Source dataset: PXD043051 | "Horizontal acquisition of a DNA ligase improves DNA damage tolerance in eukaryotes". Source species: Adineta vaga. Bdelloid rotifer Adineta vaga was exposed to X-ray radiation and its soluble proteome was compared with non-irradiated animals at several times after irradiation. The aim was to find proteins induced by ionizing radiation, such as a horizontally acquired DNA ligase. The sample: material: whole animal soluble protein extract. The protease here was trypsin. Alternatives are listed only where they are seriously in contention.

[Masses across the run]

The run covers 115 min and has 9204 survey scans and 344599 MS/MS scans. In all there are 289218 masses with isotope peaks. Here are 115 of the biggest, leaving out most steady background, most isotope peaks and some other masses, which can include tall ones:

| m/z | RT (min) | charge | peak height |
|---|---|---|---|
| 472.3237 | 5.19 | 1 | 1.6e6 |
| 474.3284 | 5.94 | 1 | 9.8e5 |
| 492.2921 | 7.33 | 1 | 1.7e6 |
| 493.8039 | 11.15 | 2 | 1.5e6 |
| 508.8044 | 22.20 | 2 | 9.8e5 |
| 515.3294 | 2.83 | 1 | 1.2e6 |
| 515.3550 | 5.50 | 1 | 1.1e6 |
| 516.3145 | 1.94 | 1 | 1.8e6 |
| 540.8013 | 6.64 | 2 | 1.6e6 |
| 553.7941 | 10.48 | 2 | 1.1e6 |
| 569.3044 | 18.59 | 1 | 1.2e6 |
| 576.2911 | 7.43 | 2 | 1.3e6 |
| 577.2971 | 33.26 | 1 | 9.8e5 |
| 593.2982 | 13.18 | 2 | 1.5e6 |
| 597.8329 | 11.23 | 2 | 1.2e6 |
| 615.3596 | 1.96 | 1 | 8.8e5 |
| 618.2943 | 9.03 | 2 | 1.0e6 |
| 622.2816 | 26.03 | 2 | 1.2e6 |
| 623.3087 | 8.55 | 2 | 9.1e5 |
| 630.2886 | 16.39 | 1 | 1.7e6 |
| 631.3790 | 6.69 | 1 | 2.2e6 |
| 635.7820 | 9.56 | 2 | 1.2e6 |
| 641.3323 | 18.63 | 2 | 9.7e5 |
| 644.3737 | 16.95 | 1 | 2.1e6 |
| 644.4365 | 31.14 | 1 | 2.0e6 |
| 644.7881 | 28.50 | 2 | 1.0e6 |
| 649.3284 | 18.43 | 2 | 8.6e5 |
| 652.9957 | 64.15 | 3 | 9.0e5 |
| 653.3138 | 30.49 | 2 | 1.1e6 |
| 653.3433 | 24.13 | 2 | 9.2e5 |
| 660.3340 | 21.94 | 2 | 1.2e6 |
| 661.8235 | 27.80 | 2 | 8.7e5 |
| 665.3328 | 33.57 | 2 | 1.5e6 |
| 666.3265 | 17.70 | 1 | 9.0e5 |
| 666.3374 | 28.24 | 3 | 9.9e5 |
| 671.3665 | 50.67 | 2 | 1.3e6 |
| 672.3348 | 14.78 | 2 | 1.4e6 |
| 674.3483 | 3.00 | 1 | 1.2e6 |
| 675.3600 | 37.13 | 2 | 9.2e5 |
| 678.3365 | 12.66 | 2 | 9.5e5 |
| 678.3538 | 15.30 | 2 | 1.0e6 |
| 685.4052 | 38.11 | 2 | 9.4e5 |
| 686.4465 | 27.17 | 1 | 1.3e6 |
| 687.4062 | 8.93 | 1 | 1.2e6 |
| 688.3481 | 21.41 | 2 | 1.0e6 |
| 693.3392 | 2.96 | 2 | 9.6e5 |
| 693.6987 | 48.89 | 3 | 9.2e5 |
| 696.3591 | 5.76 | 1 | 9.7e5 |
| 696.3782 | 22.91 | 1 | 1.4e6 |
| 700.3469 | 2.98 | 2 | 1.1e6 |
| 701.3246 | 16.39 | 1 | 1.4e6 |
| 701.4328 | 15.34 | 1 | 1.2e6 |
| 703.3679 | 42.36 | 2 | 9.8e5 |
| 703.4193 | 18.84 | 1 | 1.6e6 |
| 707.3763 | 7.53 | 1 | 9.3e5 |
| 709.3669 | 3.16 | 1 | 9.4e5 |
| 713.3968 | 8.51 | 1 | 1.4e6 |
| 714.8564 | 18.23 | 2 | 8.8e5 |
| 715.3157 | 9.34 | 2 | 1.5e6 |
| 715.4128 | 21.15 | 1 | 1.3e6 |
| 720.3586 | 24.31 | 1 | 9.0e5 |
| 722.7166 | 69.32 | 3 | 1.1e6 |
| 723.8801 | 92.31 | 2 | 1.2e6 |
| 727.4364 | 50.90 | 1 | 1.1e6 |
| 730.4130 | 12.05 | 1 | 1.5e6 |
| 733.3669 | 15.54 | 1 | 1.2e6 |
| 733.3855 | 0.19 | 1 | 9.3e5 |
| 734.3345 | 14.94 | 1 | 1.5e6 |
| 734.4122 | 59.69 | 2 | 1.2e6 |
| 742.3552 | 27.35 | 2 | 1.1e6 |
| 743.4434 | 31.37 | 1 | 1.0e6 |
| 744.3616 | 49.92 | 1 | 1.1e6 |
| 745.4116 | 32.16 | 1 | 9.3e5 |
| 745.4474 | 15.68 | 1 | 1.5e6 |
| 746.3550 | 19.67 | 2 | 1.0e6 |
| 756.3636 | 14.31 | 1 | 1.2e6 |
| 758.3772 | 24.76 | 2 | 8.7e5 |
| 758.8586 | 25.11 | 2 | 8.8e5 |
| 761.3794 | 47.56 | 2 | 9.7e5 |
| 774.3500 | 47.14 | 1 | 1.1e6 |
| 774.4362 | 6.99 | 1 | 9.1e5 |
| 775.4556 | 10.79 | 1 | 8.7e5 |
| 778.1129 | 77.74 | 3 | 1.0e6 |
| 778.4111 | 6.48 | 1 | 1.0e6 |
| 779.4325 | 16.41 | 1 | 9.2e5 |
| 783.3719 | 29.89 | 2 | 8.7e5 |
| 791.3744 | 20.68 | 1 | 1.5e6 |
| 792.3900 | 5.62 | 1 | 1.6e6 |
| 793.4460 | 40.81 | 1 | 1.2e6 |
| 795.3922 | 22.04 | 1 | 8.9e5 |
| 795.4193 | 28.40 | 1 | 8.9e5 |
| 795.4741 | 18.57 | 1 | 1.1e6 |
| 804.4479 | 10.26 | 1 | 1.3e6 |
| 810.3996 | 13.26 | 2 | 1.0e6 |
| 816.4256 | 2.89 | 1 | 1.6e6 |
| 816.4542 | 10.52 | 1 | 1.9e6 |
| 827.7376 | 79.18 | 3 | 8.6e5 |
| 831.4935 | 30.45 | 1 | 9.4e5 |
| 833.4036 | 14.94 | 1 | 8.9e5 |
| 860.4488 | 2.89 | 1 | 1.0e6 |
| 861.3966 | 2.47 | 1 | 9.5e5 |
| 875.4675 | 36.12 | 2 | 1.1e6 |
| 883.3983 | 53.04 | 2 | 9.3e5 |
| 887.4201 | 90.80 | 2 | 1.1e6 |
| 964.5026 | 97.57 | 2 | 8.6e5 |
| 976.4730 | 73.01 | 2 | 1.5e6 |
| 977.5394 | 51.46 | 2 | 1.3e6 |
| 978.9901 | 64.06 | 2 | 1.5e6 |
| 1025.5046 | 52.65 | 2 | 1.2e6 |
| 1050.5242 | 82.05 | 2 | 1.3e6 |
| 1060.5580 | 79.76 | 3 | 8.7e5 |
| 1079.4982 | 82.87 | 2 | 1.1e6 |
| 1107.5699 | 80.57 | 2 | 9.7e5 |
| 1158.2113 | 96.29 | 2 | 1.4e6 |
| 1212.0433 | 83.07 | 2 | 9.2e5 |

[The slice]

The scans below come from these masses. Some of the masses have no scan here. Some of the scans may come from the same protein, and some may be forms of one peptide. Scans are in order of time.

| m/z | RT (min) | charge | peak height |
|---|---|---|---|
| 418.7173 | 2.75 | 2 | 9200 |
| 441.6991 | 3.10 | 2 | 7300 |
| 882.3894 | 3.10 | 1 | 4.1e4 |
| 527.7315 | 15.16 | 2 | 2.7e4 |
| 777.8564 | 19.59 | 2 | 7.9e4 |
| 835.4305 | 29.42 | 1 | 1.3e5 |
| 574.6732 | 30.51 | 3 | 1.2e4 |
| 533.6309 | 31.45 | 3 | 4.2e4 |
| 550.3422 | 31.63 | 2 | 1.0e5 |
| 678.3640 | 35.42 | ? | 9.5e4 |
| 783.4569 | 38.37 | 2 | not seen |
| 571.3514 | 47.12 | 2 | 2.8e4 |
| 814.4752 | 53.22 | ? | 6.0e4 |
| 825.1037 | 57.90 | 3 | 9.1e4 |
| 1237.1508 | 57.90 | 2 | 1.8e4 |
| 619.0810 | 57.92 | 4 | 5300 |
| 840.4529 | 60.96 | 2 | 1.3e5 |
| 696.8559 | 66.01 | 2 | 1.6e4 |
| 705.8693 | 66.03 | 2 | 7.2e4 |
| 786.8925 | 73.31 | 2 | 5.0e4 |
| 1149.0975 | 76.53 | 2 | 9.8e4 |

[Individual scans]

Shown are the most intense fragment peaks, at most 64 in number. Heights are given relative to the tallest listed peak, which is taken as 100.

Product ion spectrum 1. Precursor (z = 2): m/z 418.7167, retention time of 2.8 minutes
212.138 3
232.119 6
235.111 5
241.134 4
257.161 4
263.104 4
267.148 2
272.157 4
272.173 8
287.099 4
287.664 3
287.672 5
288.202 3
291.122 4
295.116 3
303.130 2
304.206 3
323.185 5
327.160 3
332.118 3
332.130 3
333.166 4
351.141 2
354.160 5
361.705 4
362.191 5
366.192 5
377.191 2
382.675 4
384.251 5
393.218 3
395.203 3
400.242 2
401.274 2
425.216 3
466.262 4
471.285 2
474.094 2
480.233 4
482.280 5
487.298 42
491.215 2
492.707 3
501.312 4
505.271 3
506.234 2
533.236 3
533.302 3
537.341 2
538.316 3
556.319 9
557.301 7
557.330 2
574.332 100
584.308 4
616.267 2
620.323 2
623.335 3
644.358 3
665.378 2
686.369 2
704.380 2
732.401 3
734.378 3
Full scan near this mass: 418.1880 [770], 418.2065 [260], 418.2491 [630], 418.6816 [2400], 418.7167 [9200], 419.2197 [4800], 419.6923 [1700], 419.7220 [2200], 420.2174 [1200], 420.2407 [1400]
Annotation: y2 +PR = 272.17, y4 +SK = 487.30, y5 +S = 574.33, y5²⁺ = 287.67, b2 +DF = 263.10, y5-H2O = 556.32, y5-NH3 = 557.30, y6-NH3 = 704.38, b3-H2O = 332.12, a2 = 235.11
Peptide candidates:
#1 DFSSKPR 55%
From: protein-synthesizing GTPase (EDS130_LOCUS314, A0A814XI14, Adineta ricciae), if the peptide is right

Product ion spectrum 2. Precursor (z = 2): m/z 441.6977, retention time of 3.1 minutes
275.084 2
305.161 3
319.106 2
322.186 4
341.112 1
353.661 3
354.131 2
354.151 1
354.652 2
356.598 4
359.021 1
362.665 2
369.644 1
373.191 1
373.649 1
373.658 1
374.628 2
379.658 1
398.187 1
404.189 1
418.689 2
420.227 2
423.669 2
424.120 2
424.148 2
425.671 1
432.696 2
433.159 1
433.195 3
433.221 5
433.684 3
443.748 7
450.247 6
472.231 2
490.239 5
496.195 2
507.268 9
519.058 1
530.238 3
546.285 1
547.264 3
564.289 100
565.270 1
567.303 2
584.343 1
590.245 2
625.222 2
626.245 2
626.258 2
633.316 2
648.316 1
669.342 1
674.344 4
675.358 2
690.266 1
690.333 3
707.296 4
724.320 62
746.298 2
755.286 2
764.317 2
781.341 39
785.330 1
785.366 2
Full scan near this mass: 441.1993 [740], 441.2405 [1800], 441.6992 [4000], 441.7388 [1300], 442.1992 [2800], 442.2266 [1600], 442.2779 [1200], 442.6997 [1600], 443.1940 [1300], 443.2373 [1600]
Annotation: y2 +FR = 322.19, y3 +Q = 450.25, y4 +G = 507.27, y5 +G = 564.29, y6 +C(+57.02) = 724.32, y6²⁺ = 362.67, y7 +G = 781.34, b3 +TGC(+57.02) = 319.11, y2-NH3 = 305.16, y3-NH3 = 433.22, y4-NH3 = 490.24, y5-NH3 = 547.26, y6-NH3 = 707.30, y6-NH3²⁺ = 354.15, y7-NH3 = 764.32, b7-H2O = 690.27, prec-H2O²⁺ = 432.70, int. GC(+57.02)G = 275.08
Peptide candidates:
#1 TGC(+57.02)GGQFR 99%
From: a variant or close relative of protein-synthesizing GTPase (EDS130_LOCUS314, A0A814XI14, Adineta ricciae)

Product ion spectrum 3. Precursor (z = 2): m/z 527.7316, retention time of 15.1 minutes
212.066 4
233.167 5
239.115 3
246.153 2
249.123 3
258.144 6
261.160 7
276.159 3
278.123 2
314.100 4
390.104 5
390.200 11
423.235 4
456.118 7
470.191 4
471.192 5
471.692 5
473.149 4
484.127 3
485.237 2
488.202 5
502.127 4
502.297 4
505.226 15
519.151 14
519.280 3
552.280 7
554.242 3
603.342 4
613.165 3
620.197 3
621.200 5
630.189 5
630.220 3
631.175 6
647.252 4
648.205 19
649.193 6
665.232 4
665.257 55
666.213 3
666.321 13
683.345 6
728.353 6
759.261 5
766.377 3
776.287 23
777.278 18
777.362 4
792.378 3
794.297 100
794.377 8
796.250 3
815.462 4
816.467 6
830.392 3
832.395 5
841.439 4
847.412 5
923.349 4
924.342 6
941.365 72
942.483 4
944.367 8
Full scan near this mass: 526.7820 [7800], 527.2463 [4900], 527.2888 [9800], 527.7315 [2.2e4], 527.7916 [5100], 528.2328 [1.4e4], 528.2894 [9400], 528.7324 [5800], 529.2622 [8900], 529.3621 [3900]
Annotation: y2 +EK = 276.16, y4 +DN = 505.23, y6 +EC(+57.02) = 794.30, y7 +F = 941.37, y7²⁺ = 471.19, b2 +IF = 261.16, b3 +E = 390.20, b5 +C(+57.02)D = 665.26, y2-H2O = 258.14, y4-NH3 = 488.20, y6-H2O = 776.29, y6-NH3 = 777.28, y7-H2O = 923.35, y7-NH3 = 924.34, b5-H2O = 647.25, a2 = 233.17, int. C(+57.02)DN = 390.10, int. EC(+57.02)DN = 519.15, y7²⁺ iso1 = 471.69
Peptide candidates:
#1 IFEC(+57.02)DNEK 99%
From: protein-synthesizing GTPase (EDS130_LOCUS314, A0A814XI14, Adineta ricciae)

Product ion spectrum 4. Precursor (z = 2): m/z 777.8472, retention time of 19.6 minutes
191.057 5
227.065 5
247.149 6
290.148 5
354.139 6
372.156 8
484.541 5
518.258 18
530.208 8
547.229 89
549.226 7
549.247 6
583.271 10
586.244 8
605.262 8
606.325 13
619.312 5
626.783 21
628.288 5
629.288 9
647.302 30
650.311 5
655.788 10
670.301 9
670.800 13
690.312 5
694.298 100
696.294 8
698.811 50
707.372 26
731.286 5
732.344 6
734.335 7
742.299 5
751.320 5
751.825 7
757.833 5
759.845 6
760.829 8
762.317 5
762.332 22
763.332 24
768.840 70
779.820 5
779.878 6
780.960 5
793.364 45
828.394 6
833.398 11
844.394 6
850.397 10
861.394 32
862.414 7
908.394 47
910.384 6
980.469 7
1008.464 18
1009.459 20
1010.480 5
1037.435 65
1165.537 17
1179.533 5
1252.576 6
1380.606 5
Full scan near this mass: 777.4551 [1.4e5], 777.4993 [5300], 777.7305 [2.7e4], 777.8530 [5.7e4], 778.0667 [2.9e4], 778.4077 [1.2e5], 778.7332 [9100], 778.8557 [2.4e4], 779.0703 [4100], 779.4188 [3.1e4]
Annotation: y2 +DR = 290.15, y4 +PC(+57.02) = 547.23, y5 +F = 694.30, y6 +V = 793.36, y7 +D = 908.39, y8 +E = 1037.44, y9 +K = 1165.54, y9²⁺ = 583.27, y10 +S = 1252.58, y10²⁺ = 626.78, y11²⁺ +S = 670.30, y12²⁺ +G = 698.81, y13²⁺ +A = 734.34, b6 = 518.26, b7 +E = 647.30, b8 +D = 762.33, b9 +V = 861.39, b10 +F = 1008.46, y4-NH3 = 530.21, b5-H2O = 372.16, b7-H2O = 629.29, a9 = 833.40, a10 = 980.47, prec-H2O²⁺ = 768.84, y11²⁺ iso1 = 670.80, b10 iso1 = 1009.46
Peptide candidates:
#1 SAGSSKEDVFPC(+57.02)DR 99%
From: a variant or close relative of protein-synthesizing GTPase (EDS130_LOCUS314, A0A814XI14, Adineta ricciae)

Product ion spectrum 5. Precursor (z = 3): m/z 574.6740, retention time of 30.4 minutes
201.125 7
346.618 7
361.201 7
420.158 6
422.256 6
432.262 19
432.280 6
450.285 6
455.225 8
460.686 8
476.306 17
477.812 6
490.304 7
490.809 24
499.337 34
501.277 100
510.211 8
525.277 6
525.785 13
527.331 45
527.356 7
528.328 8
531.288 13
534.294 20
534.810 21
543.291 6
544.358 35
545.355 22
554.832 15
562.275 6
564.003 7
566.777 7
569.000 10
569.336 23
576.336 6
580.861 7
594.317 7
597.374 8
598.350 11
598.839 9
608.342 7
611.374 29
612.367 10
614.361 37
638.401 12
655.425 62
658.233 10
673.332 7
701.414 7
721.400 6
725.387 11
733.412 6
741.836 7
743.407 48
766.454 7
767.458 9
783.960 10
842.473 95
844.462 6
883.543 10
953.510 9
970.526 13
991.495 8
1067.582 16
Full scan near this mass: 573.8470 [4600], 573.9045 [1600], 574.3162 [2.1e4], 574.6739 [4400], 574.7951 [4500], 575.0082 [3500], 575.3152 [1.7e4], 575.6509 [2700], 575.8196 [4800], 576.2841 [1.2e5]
Annotation: none
Peptide candidates: none found

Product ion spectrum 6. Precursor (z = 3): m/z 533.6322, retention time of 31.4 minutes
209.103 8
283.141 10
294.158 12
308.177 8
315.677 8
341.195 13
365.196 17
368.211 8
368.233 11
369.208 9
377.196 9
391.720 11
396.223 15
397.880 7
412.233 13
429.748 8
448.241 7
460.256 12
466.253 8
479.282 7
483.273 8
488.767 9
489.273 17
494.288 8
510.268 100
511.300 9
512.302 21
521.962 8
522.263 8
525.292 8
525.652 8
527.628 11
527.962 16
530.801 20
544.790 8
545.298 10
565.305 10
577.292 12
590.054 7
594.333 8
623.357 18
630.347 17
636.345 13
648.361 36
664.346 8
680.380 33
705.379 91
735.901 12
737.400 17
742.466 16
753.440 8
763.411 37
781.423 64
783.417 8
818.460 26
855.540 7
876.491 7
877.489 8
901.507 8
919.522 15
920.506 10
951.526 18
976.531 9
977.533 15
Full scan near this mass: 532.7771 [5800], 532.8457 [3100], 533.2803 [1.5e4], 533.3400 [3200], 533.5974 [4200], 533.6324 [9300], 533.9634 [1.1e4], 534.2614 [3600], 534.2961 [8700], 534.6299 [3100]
Annotation: y3 +HGK = 341.20, y4 +A = 412.23, y5 +V = 511.30, y6 +H = 648.36, y7 +G = 705.38, y8 +I = 818.46, y9 +T = 919.52, y9²⁺ = 460.26, y10 +G = 976.53, y10²⁺ = 488.77, y15²⁺ = 735.90, b3 +QAT(-18.01) = 283.14, b4 +I = 396.22, b5 +N = 510.27, b6 +I = 623.36, b7 +G = 680.38, b8 +T = 781.42, b10 +IG = 951.53, b11²⁺ +H = 544.79, b12²⁺ +V = 594.33, y9-H2O = 901.51, b8-H2O = 763.41, b9-H2O = 876.49, b9-NH3 = 877.49, a4 = 368.23, prec-H2O³⁺ = 527.63, prec-NH3³⁺ = 527.96, int. AH = 209.10, int. GHV = 294.16, int. GHVA = 365.20
Peptide candidates:
#1 QAT(-18.01)INIGTIGHVAHGK 70%
From: protein-synthesizing GTPase (EDS130_LOCUS314, A0A814XI14, Adineta ricciae), if the peptide is right

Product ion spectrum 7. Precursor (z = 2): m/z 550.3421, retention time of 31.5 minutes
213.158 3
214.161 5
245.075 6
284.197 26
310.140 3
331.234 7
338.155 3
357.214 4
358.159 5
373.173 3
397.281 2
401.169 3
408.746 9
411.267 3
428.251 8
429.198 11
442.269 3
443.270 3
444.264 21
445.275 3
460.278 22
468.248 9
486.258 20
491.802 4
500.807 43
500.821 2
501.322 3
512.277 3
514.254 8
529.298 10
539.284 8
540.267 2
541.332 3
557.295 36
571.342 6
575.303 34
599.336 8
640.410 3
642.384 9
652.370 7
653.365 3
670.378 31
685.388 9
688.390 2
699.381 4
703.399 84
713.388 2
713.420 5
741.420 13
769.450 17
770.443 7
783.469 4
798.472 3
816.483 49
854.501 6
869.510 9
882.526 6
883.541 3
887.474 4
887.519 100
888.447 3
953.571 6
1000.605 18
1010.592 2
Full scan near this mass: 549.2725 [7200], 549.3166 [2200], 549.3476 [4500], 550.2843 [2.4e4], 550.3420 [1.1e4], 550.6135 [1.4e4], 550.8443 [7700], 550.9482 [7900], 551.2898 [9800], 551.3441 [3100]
Annotation: y3 +LAK = 331.23, y4 +E = 460.28, y5 +D = 575.30, y6 +K = 703.40, y7 +I = 816.48, y7²⁺ = 408.75, y8 +A = 887.52, y8²⁺ = 444.26, y9 +L = 1000.61, y9²⁺ = 500.81, b2 +VL = 213.16, b3 +A = 284.20, b4 +I = 397.28, b6 +KD = 640.41, b7 +E = 769.45, b8 +L = 882.53, b9 +A = 953.57, y4-H2O = 442.27, y5-H2O = 557.30, y6-H2O = 685.39, y7-H2O = 798.47, y8-H2O = 869.51, y9-H2O²⁺ = 491.80, prec-H2O²⁺ = 541.33, int. DE = 245.08, int. IKD = 357.21, int. DEL = 358.16, int. KDE = 373.17, int. AIKD = 428.25, int. DELA = 429.20, int. IKDE = 486.26
Peptide candidates:
#1 VLAIKDELAK 99%
From: a variant or close relative of protein-synthesizing GTPase (EDS130_LOCUS314, A0A814XI14, Adineta ricciae)

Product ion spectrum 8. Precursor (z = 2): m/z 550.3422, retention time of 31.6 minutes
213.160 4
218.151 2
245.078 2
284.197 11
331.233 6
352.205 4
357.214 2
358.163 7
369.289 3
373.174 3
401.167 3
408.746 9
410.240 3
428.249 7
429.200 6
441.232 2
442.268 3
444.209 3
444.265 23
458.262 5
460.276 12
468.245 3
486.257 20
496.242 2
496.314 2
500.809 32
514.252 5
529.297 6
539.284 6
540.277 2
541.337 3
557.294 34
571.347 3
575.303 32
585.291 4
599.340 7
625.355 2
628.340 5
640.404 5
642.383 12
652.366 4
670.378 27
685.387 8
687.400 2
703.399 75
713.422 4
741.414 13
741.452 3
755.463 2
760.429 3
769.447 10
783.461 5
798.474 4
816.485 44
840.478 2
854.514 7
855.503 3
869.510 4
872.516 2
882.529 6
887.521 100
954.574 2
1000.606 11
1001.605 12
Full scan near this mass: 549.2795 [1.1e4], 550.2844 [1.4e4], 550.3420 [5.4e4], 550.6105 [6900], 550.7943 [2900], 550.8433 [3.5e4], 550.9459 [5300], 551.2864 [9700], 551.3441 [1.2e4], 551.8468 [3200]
Same precursor as scan 7 and at about the same time. Recurring here: that scan's y5, y6, y7, y7²⁺, y8, y8²⁺, y9 and y9²⁺.
Annotation: y2 +AK = 218.15, y3 +L = 331.23, y4 +E = 460.28, y5 +D = 575.30, y6 +K = 703.40, y6²⁺ = 352.21, y7 +I = 816.49, y7²⁺ = 408.75, y8 +A = 887.52, y8²⁺ = 444.27, y9 +L = 1000.61, y9²⁺ = 500.81, b2 +VL = 213.16, b3 +A = 284.20, b6 +IKD = 640.40, b7 +E = 769.45, b8 +L = 882.53, y4-H2O = 442.27, y5-H2O = 557.29, y6-H2O = 685.39, y7-H2O = 798.47, y8-H2O = 869.51, a7 = 741.45, prec-H2O²⁺ = 541.34, int. DE = 245.08, int. IKD = 357.21, int. DEL = 358.16, int. KDE = 373.17, int. AIKD = 428.25, int. DELA = 429.20, int. IKDE = 486.26, y9 iso1 = 1001.61
Peptide candidates:
#1 VLAIKDELAK 99%
From: a variant or close relative of protein-synthesizing GTPase (EDS130_LOCUS314, A0A814XI14, Adineta ricciae)

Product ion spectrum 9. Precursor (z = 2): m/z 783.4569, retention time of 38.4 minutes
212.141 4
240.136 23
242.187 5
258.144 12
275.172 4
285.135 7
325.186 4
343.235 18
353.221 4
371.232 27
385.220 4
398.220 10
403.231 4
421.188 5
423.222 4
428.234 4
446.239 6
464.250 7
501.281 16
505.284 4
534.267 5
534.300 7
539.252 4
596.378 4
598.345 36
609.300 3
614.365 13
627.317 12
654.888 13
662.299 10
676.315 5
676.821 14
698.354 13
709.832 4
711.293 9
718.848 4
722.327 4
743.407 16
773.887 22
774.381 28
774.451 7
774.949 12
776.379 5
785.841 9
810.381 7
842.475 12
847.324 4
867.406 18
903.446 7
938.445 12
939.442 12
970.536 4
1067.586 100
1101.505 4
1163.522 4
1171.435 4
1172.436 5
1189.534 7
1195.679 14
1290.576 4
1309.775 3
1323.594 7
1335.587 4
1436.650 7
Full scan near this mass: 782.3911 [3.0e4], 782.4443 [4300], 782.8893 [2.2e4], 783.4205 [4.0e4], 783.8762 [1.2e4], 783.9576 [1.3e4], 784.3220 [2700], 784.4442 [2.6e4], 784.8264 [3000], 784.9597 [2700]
Annotation: none
Peptide candidates: no reliable match

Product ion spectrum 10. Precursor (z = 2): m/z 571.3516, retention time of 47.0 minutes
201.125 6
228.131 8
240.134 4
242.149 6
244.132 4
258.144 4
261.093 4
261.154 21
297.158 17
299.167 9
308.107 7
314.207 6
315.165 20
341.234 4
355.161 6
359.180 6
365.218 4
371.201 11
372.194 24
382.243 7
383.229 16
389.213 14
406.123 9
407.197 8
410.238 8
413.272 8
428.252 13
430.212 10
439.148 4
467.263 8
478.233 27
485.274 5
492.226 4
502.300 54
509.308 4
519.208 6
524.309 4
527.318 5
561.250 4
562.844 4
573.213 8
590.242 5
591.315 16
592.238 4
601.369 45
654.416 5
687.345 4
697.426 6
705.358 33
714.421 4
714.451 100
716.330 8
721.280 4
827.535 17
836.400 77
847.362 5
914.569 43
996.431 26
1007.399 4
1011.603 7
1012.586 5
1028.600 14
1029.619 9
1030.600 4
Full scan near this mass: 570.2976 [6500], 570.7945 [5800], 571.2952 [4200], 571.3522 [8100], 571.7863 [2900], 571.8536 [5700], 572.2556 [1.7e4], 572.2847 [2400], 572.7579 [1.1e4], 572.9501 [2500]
Annotation: y2 +NK = 261.15, y3 +Q = 389.21, y4 +L = 502.30, y5 +V = 601.37, y6 +L = 714.45, y7 +I = 827.54, y8 +S = 914.57, y9 +N = 1028.60, b2 +LN = 228.13, b3 +S = 315.17, b4 +I = 428.25, y2-NH3 = 244.13, y3-H2O = 371.20, y3-NH3 = 372.19, y4-NH3 = 485.27, y6-NH3 = 697.43, y9-NH3 = 1011.60, b3-H2O = 297.16, b4-H2O = 410.24, b5-NH3 = 524.31, prec-NH3²⁺ = 562.84, int. SI = 201.13, int. LQ = 242.15, int. SIL = 314.21, int. SILV = 413.27
Peptide candidates:
#1 LNSILVLQNK 99%
From: protein-synthesizing GTPase (EDS130_LOCUS314, A0A814XI14, Adineta ricciae)
Apparently also in the isolation window: FC(+57.02)MNLAMEK (2+), giving b2 = 308.11, y3 = 407.20, b3 = 439.15, y4 = 478.23, y5 = 591.32, y6 = 705.36, y7 = 836.40, y8 = 996.43

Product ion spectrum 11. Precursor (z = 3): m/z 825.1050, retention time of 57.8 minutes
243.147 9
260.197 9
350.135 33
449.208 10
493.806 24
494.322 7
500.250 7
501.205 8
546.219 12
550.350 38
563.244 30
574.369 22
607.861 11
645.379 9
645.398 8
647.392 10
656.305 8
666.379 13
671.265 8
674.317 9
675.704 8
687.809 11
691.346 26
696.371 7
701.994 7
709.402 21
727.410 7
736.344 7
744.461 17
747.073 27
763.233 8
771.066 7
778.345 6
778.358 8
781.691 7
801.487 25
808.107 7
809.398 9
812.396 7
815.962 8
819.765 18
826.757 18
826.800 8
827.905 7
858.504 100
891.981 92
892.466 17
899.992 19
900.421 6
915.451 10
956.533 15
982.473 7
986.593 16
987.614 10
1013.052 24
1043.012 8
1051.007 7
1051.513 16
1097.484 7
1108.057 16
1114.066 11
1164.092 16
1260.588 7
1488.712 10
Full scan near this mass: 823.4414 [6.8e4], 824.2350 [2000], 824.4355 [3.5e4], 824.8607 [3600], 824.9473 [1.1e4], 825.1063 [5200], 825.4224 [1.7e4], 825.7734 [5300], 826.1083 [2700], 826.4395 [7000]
Annotation: y2 +LK = 260.20, y7 = 645.40, y8 +V = 744.46, y9 +G = 801.49, y10 +G = 858.50, y11 +K = 986.59, y11²⁺ = 493.81, y12²⁺ +L = 550.35, y13²⁺ +D = 607.86, y19²⁺ = 891.98, y21²⁺ +NK = 1013.05, y23³⁺ +DV = 747.07, b3 +SFD = 350.14, b4 +V = 449.21, b5 +N = 563.24, b6 +K = 691.35, b13²⁺ = 687.81, b22²⁺ = 1051.01, b24²⁺ +IL = 1164.09, b5-NH3 = 546.22, b6-NH3 = 674.32, b16-H2O²⁺ = 827.91, int. NK = 243.15, b22²⁺ iso1 = 1051.51
Peptide candidates:
#1 SFDVNKPGAEVDDLKGGVAGGSILK 99%
From: protein-synthesizing GTPase (EDS130_LOCUS314, A0A814XI14, Adineta ricciae)

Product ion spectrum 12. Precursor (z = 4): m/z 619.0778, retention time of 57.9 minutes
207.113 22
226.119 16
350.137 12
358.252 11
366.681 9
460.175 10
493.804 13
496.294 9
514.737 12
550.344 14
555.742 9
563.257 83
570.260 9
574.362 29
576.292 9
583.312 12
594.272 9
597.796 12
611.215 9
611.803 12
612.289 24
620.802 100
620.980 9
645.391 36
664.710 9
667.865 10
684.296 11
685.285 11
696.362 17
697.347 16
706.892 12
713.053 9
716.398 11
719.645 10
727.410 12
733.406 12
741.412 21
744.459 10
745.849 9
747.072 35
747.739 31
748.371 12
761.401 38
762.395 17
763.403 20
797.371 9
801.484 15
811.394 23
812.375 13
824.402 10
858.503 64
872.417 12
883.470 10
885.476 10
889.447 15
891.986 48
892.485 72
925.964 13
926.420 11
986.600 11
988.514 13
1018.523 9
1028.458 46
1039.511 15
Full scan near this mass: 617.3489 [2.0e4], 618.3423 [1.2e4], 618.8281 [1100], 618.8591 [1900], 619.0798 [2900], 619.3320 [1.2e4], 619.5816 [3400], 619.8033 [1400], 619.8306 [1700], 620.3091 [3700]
Same neutral mass as scan 11, in a different charge state and at about the same time. Recurring here: scan 11's y8, y9, y10, y11, y11²⁺, y12²⁺, y19²⁺ and y23³⁺.
Annotation: y6 = 574.36, y7 +A = 645.39, y8 +V = 744.46, y9 +G = 801.48, y10 +G = 858.50, y11 +K = 986.60, y11²⁺ = 493.80, y12²⁺ +L = 550.34, y19²⁺ = 891.99, y23³⁺ = 747.07, b3 +SFD = 350.14, y19-NH3²⁺ = 883.47, b10-NH3 = 1028.46, b10-NH3²⁺ = 514.74, a2 = 207.11, int. PGA = 226.12, y19²⁺ iso1 = 892.49
Peptide candidates:
#1 SFDVNKPGAEVDDLKGGVAGGSILK 90%
From: protein-synthesizing GTPase (EDS130_LOCUS314, A0A814XI14, Adineta ricciae)

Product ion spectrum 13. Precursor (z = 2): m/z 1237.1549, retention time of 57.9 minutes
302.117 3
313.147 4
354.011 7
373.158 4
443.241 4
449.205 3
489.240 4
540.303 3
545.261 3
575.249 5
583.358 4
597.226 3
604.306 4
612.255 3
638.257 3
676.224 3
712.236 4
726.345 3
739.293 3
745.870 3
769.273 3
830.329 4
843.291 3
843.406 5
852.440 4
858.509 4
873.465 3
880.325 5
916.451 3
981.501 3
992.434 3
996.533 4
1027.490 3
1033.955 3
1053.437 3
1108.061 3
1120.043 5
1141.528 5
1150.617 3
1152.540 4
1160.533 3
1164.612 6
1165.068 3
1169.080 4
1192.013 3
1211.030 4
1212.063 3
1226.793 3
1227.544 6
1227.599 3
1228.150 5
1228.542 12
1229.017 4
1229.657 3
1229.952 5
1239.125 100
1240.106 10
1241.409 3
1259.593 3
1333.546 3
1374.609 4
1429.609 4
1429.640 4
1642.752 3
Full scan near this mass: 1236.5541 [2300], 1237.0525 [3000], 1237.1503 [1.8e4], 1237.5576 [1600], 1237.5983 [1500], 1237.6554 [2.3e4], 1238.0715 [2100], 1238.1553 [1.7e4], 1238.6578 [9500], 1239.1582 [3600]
Annotation: y10 = 858.51, b4 = 449.21, b9 = 916.45, b12 +EVD = 1259.59, b13 +D = 1374.61, b10-H2O = 1027.49, prec-H2O²⁺ = 1228.15
Peptide candidates:
#1 SFDVNKPGAEVDDLKGGVAGGSILK 60%
From: protein-synthesizing GTPase (EDS130_LOCUS314, A0A814XI14, Adineta ricciae), if the peptide is right

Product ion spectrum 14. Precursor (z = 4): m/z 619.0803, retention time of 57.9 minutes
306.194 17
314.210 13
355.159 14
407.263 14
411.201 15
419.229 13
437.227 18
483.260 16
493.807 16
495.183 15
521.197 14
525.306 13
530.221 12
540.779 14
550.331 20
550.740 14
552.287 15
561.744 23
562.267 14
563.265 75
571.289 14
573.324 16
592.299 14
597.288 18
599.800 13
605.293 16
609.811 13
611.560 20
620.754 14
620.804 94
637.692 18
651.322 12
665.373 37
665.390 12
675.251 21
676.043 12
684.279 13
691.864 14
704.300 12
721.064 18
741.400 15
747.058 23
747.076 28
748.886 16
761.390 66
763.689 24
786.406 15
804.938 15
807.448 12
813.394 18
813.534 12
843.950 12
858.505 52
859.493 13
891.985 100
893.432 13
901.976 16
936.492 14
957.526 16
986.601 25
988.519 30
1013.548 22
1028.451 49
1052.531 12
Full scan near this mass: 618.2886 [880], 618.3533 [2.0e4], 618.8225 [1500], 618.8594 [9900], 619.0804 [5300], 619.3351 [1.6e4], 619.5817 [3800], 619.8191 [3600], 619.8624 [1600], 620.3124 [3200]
Same neutral mass as scan 11, at another charge and at about the same time. Recurring here: scan 11's y10, y11, y11²⁺, y19²⁺ and y23³⁺.
Annotation: y10 = 858.51, y11 +K = 986.60, y11²⁺ = 493.81, y14²⁺ +DDL = 665.37, y19²⁺ = 891.99, y20³⁺ +K = 637.69, y23³⁺ +DVN = 747.08, int. SIL = 314.21
Peptide candidates:
#1 SFDVNKPGAEVDDLKGGVAGGSILK 90%
From: protein-synthesizing GTPase (EDS130_LOCUS314, A0A814XI14, Adineta ricciae)

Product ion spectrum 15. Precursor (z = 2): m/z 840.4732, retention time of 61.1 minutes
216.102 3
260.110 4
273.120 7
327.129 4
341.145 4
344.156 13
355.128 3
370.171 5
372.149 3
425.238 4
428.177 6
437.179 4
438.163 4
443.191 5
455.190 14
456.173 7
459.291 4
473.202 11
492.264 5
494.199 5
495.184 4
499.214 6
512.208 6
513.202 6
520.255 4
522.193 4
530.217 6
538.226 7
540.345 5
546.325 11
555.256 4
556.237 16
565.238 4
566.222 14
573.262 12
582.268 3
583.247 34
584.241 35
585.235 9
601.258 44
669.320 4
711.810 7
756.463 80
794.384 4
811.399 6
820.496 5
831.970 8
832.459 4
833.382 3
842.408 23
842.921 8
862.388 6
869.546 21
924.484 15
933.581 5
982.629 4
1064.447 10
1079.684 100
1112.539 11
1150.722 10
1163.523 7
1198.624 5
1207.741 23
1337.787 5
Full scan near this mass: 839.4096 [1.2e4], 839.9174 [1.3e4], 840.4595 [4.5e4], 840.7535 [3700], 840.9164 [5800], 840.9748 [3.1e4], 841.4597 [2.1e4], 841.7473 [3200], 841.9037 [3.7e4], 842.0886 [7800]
Annotation: y4 = 459.29, y5 +S = 546.33, y7 +PI = 756.46, y8 +I = 869.55, y9 +I = 982.63, y10 +P = 1079.68, y10²⁺ = 540.35, y11 +A = 1150.72, y12 +G = 1207.74, b3 +GTN = 273.12, b4 +A = 344.16, b5 +E = 473.20, b6 +G = 530.22, b7 +A = 601.26, b9 +PI = 811.40, b10 +I = 924.48, b4-NH3 = 327.13, b5-H2O = 455.19, b5-NH3 = 456.17, b6-H2O = 512.21, b7-H2O = 583.25, a7 = 573.26, int. NAEG = 372.15
Peptide candidates:
#1 GTNAEGAPIIPISAQLK 99%
From: protein-synthesizing GTPase (EDS130_LOCUS314, A0A814XI14, Adineta ricciae)

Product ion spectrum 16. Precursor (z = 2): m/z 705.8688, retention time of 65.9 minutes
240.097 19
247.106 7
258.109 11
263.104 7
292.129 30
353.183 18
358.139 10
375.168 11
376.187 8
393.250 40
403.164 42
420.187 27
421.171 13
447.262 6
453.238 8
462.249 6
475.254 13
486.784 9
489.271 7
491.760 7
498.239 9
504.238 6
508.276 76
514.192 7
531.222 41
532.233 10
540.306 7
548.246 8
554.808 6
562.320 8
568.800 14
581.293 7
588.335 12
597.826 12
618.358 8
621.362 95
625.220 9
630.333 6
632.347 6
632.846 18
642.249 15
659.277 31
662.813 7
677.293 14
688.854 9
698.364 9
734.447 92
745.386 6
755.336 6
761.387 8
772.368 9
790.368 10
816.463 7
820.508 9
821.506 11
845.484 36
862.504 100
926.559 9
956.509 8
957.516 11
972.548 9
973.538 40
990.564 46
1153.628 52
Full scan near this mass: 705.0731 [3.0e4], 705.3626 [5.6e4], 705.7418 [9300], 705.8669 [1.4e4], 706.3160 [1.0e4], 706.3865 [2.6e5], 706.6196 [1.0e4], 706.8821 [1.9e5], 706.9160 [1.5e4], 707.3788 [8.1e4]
Annotation: y3 +FVK = 393.25, y4 +D = 508.28, y5 +I = 621.36, y6 +I = 734.45, y7 +Q = 862.50, y8 +Q = 990.56, y9 +Y = 1153.63, b2 +EQ = 258.11, b3 +Y = 421.17, b5 +QQ = 677.29, b6 +I = 790.37, y7-NH3 = 845.48, y8-H2O = 972.55, y8-NH3 = 973.54, y8-H2O²⁺ = 486.78, y9-NH3²⁺ = 568.80, y10-H2O²⁺ = 632.35, b2-H2O = 240.10, b3-H2O = 403.16, b4-H2O = 531.22, b5-H2O = 659.28, b6-H2O = 772.37, int. DF = 263.10, int. QY = 292.13, int. IDF = 376.19, int. QYQ = 420.19, int. IDFV = 475.25, int. IIDF = 489.27, int. QYQQ = 548.25
Peptide candidates:
#1 EQYQQIIDFVK 99%
From: protein-synthesizing GTPase (EDS130_LOCUS314, A0A814XI14, Adineta ricciae)

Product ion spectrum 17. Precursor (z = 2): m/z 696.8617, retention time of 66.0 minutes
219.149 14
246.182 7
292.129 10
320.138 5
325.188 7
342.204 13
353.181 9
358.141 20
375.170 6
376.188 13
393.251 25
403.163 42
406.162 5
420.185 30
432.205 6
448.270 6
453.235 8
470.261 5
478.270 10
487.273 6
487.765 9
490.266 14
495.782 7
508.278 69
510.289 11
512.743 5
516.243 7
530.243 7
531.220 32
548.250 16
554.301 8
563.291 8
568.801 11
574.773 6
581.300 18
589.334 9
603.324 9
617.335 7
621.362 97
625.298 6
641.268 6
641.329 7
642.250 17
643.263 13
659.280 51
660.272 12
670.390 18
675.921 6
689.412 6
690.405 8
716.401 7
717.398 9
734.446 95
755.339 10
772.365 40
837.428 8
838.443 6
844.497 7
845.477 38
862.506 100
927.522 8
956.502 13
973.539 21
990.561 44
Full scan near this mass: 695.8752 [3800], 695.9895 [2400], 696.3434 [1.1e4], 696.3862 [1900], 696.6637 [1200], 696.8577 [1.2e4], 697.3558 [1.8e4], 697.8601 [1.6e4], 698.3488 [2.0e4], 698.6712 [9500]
Against scan 16, this peptide measures about 18.01 Da lighter. Shared peaks include scan 16's y3, y4, y5, y6, y7 and y8. Moved by the same mass: scan 16's b3 to 403.16, b5 to 659.28, b6 to 772.37.
Annotation: y2 +VK = 246.18, y3 +F = 393.25, y4 +D = 508.28, y5 +I = 621.36, y6 +I = 734.45, y7 +Q = 862.51, y8 +Q = 990.56, y8²⁺ = 495.78, b3 +(-18.01)-EQY = 403.16, b4 +Q = 531.22, b5 +Q = 659.28, b6 +I = 772.37, y4-H2O = 490.27, y7-H2O = 844.50, y7-NH3 = 845.48, y8-NH3 = 973.54, y8-NH3²⁺ = 487.27, y9-NH3²⁺ = 568.80, b5-H2O = 641.27, b5-NH3 = 642.25, b6-NH3 = 755.34, a3 = 375.17, int. QY = 292.13, int. IID = 342.20, int. IDF = 376.19, int. QYQ = 420.19, int. QIID = 470.26, int. QYQQ = 548.25
Peptide candidates:
#1 (-18.01)-EQYQQIIDFVK 75%
From: protein-synthesizing GTPase (EDS130_LOCUS314, A0A814XI14, Adineta ricciae), if the peptide is right

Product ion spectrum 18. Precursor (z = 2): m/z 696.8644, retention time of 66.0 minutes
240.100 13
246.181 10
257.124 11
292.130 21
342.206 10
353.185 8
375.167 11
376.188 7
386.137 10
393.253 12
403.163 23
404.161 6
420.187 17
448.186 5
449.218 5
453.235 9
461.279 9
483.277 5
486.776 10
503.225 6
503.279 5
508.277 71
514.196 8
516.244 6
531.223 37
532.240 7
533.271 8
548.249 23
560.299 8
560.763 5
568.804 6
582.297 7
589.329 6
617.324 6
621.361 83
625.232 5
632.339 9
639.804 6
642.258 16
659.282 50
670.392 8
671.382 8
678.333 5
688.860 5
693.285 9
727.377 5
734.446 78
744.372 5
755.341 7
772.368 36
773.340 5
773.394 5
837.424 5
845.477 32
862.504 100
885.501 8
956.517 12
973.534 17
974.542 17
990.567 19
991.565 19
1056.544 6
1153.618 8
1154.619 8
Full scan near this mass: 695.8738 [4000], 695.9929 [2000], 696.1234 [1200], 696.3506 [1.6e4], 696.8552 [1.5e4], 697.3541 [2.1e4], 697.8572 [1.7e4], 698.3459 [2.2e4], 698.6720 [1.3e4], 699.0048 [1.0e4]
Compared with scan 16, this peptide measures about 18.01 Da lighter. Shared peaks include scan 16's y3, y4, y5, y6, y7, y8 and y9. Moved by the same mass: scan 16's b2 to 240.10, b3 to 403.16, b5 to 659.28, b6 to 772.37.
Annotation: y2 +VK = 246.18, y3 +F = 393.25, y4 +D = 508.28, y5 +I = 621.36, y6 +I = 734.45, y7 +Q = 862.50, y8 +Q = 990.57, y9 +Y = 1153.62, b2 +(-18.01)-EQ = 240.10, b3 +Y = 403.16, b4 +Q = 531.22, b5 +Q = 659.28, b6 +I = 772.37, y7-NH3 = 845.48, y8-NH3 = 973.53, y8-H2O²⁺ = 486.78, y9-NH3²⁺ = 568.80, y10-H2O²⁺ = 632.34, b3-NH3 = 386.14, b4-NH3 = 514.20, b5-NH3 = 642.26, b6-NH3 = 755.34, a3 = 375.17, a4 = 503.23, a6 = 744.37, int. QQ = 257.12, int. QY = 292.13, int. IID = 342.21, int. IDF = 376.19, int. QYQ = 420.19, int. YQQI = 533.27, int. QYQQ = 548.25, y8-NH3 iso1 = 974.54, y8 iso1 = 991.57, y9 iso1 = 1154.62
Peptide candidates:
#1 (-18.01)-EQYQQIIDFVK 75%
From: protein-synthesizing GTPase (EDS130_LOCUS314, A0A814XI14, Adineta ricciae), if the peptide is right

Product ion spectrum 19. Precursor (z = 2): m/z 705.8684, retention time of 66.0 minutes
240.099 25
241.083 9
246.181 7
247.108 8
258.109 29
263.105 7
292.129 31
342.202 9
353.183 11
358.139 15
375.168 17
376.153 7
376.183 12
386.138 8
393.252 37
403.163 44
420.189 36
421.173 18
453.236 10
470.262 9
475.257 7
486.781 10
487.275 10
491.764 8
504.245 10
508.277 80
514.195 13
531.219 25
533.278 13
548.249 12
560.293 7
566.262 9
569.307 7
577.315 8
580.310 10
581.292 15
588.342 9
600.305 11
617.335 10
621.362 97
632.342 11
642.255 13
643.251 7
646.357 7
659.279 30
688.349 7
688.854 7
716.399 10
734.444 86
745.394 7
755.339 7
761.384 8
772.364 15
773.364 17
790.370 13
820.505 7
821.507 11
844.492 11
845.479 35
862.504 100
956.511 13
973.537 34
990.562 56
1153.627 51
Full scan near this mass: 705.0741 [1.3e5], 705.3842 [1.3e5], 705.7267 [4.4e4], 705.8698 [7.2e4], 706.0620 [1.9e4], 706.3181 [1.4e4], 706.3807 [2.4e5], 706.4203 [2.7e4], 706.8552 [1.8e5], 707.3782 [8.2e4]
The same precursor as scan 16 and at about the same time. Shared peaks include scan 16's b6, y3, y4, y5, y6, y7, y8 and y9.
Annotation: y2 +VK = 246.18, y3 +F = 393.25, y4 +D = 508.28, y5 +I = 621.36, y6 +I = 734.44, y7 +Q = 862.50, y8 +Q = 990.56, y9 +Y = 1153.63, y9²⁺ = 577.32, b2 +EQ = 258.11, b3 +Y = 421.17, b6 +QQI = 790.37, y7-H2O = 844.49, y7-NH3 = 845.48, y8-NH3 = 973.54, y8-H2O²⁺ = 486.78, y8-NH3²⁺ = 487.28, y10-H2O²⁺ = 632.34, b2-H2O = 240.10, b2-NH3 = 241.08, b3-H2O = 403.16, b4-H2O = 531.22, b5-H2O = 659.28, b6-H2O = 772.36, int. DF = 263.11, int. QY = 292.13, int. IID = 342.20, int. QYQ = 420.19, int. QIID = 470.26, int. IDFV = 475.26, int. QYQQ = 548.25
Peptide candidates:
#1 EQYQQIIDFVK 99%
From: protein-synthesizing GTPase (EDS130_LOCUS314, A0A814XI14, Adineta ricciae)

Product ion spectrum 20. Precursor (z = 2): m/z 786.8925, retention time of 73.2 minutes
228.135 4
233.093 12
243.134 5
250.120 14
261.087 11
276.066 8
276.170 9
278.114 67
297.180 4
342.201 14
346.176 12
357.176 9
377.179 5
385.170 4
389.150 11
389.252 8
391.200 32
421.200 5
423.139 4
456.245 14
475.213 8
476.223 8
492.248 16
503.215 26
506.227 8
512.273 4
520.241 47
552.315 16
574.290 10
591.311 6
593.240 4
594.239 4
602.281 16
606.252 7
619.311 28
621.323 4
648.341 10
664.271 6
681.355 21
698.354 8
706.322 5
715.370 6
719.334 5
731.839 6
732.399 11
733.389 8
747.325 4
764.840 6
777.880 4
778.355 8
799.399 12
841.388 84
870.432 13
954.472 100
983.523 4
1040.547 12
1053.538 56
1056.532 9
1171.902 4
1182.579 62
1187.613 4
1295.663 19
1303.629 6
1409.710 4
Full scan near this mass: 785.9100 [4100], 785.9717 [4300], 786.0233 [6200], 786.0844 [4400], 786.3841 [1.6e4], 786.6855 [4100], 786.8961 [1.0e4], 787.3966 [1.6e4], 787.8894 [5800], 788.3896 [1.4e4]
Annotation: y2 +TR = 276.17, y3 +I = 389.25, y4 +Y = 552.32, y5 +E = 681.36, y6 +C(+57.02) = 841.39, y6²⁺ = 421.20, y7 +I = 954.47, y8 +V = 1053.54, y9 +E = 1182.58, y10 +I = 1295.66, y10²⁺ = 648.34, y11 +N = 1409.71, b2 +YN = 278.11, b3 +I = 391.20, b4 +E = 520.24, b5 +V = 619.31, b6 +I = 732.40, b2-NH3 = 261.09, b4-NH3 = 503.22, b5-NH3 = 602.28, b6-NH3 = 715.37, a2 = 250.12, a4 = 492.25, a5 = 591.31, prec-H2O²⁺ = 777.88, int. NI = 228.14, int. IE = 243.13, int. IEV = 342.20, int. NIE = 357.18, int. NIEV = 456.25
Peptide candidates:
#1 YNIEVIC(+57.02)EYITR 99%
From: protein-synthesizing GTPase (EDS130_LOCUS314, A0A814XI14, Adineta ricciae)

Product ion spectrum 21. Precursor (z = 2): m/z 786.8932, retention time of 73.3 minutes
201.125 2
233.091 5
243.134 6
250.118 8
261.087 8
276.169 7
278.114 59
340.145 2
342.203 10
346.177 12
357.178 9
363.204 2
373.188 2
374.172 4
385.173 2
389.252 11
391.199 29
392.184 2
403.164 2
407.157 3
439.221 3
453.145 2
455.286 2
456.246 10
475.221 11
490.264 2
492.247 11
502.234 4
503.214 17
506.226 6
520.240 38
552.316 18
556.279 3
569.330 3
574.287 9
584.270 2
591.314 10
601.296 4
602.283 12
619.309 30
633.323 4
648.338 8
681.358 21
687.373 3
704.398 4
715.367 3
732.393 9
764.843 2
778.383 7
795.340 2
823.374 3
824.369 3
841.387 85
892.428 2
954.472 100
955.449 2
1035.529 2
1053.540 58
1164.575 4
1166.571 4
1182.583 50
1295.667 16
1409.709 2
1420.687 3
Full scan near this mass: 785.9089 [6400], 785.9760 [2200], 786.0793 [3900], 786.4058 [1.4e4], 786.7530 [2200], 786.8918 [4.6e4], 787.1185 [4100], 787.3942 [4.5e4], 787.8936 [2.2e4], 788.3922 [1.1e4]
The same precursor as scan 20 and at about the same time. The peaks in common include that scan's y5, y6, y7, y8, y9, y10, y10²⁺ and y11.
Annotation: y2 +TR = 276.17, y3 +I = 389.25, y4 +Y = 552.32, y5 +E = 681.36, y6 +C(+57.02) = 841.39, y7 +I = 954.47, y8 +V = 1053.54, y9 +E = 1182.58, y10 +I = 1295.67, y10²⁺ = 648.34, y11 +N = 1409.71, b2 +YN = 278.11, b3 +I = 391.20, b4 +E = 520.24, b5 +V = 619.31, b6 +I = 732.39, b7 +C(+57.02) = 892.43, y6-H2O = 823.37, y6-NH3 = 824.37, y8-H2O = 1035.53, y9-H2O = 1164.58, b2-NH3 = 261.09, b3-H2O = 373.19, b3-NH3 = 374.17, b4-H2O = 502.23, b4-NH3 = 503.21, b5-H2O = 601.30, b5-NH3 = 602.28, b6-NH3 = 715.37, a2 = 250.12, a3 = 363.20, a4 = 492.25, a5 = 591.31, a6 = 704.40, prec-NH3²⁺ = 778.38, int. IE = 243.13, int. IEV = 342.20, int. NIE = 357.18, int. IC(+57.02)E = 403.16, int. C(+57.02)EY = 453.15, int. IEVI = 455.29, int. NIEV = 456.25
Peptide candidates:
#1 YNIEVIC(+57.02)EYITR 99%
From: protein-synthesizing GTPase (EDS130_LOCUS314, A0A814XI14, Adineta ricciae)

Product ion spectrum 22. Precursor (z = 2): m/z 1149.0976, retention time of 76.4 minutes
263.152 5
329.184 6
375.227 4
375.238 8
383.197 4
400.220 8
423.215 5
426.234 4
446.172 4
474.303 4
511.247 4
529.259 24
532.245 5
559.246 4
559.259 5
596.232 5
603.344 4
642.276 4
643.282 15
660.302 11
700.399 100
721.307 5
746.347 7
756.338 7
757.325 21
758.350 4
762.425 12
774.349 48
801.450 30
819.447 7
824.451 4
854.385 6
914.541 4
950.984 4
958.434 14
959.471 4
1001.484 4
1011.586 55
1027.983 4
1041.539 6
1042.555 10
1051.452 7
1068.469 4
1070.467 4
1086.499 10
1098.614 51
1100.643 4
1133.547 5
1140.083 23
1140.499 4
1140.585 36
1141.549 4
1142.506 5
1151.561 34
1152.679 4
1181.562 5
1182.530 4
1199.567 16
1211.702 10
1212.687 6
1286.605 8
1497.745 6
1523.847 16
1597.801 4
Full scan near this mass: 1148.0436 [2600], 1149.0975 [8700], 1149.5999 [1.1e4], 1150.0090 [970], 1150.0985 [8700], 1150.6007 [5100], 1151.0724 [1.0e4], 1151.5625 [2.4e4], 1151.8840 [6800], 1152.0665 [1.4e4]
Annotation: none
Peptide candidates: unidentified

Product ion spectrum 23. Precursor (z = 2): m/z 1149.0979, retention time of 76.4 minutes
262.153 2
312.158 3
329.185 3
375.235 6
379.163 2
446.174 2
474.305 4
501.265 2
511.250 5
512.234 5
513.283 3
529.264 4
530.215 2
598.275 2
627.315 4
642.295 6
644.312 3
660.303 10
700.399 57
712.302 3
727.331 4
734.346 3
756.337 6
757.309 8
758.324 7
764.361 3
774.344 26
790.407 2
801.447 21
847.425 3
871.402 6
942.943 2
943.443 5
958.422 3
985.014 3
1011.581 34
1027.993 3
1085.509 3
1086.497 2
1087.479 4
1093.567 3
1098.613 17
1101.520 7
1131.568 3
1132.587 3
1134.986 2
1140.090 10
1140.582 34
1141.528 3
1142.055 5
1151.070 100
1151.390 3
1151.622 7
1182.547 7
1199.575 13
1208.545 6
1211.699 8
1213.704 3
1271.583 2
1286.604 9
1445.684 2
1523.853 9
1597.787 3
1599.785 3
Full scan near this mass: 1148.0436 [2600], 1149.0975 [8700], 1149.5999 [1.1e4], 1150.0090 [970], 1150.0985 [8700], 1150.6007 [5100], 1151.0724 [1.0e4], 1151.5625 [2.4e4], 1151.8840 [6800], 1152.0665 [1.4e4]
Annotation: none
Peptide candidates: none found

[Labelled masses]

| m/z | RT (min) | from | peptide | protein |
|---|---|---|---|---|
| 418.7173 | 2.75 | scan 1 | DFSSKPR (uncertain) | protein-synthesizing GTPase (A0A814XI14), if the peptide is right |
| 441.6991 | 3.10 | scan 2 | TGC(+57.02)GGQFR | a variant or close relative of protein-synthesizing GTPase (A0A814XI14) |
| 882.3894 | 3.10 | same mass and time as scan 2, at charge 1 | TGC(+57.02)GGQFR | a variant or close relative of protein-synthesizing GTPase (A0A814XI14) |
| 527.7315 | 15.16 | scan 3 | IFEC(+57.02)DNEK | protein-synthesizing GTPase (A0A814XI14) |
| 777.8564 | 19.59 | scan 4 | SAGSSKEDVFPC(+57.02)DR | a variant or close relative of protein-synthesizing GTPase (A0A814XI14) |
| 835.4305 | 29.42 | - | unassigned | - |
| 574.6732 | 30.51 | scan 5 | unassigned | - |
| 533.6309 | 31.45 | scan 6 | QAT(-18.01)INIGTIGHVAHGK (uncertain) | protein-synthesizing GTPase (A0A814XI14), if the peptide is right |
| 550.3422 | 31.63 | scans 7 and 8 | VLAIKDELAK | a variant or close relative of protein-synthesizing GTPase (A0A814XI14) |
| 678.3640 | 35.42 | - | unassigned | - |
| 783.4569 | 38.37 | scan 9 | unassigned | - |
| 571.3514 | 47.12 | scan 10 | LNSILVLQNK | protein-synthesizing GTPase (A0A814XI14) |
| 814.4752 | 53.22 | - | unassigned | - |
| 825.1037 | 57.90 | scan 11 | SFDVNKPGAEVDDLKGGVAGGSILK | protein-synthesizing GTPase (A0A814XI14) |
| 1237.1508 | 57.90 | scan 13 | SFDVNKPGAEVDDLKGGVAGGSILK (uncertain) | protein-synthesizing GTPase (A0A814XI14), if the peptide is right |
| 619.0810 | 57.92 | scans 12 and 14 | SFDVNKPGAEVDDLKGGVAGGSILK | protein-synthesizing GTPase (A0A814XI14) |
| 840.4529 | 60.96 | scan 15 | GTNAEGAPIIPISAQLK | protein-synthesizing GTPase (A0A814XI14) |
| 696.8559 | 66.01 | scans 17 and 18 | (-18.01)-EQYQQIIDFVK (uncertain) | protein-synthesizing GTPase (A0A814XI14), if the peptide is right |
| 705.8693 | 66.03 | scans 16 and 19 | EQYQQIIDFVK | protein-synthesizing GTPase (A0A814XI14) |
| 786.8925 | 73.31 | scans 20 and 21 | YNIEVIC(+57.02)EYITR | protein-synthesizing GTPase (A0A814XI14) |
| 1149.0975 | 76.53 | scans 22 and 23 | unassigned | - |

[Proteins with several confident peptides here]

- Scans 2, 3, 4, 7, 8, 10, 11, 12, 14, 15, 16, 19, 20 and 21: 9 peptides of protein-synthesizing GTPase (EDS130_LOCUS314, A0A814XI14, Adineta ricciae) or of its close relatives. Scans 1, 6, 13, 17 and 18 may belong here too.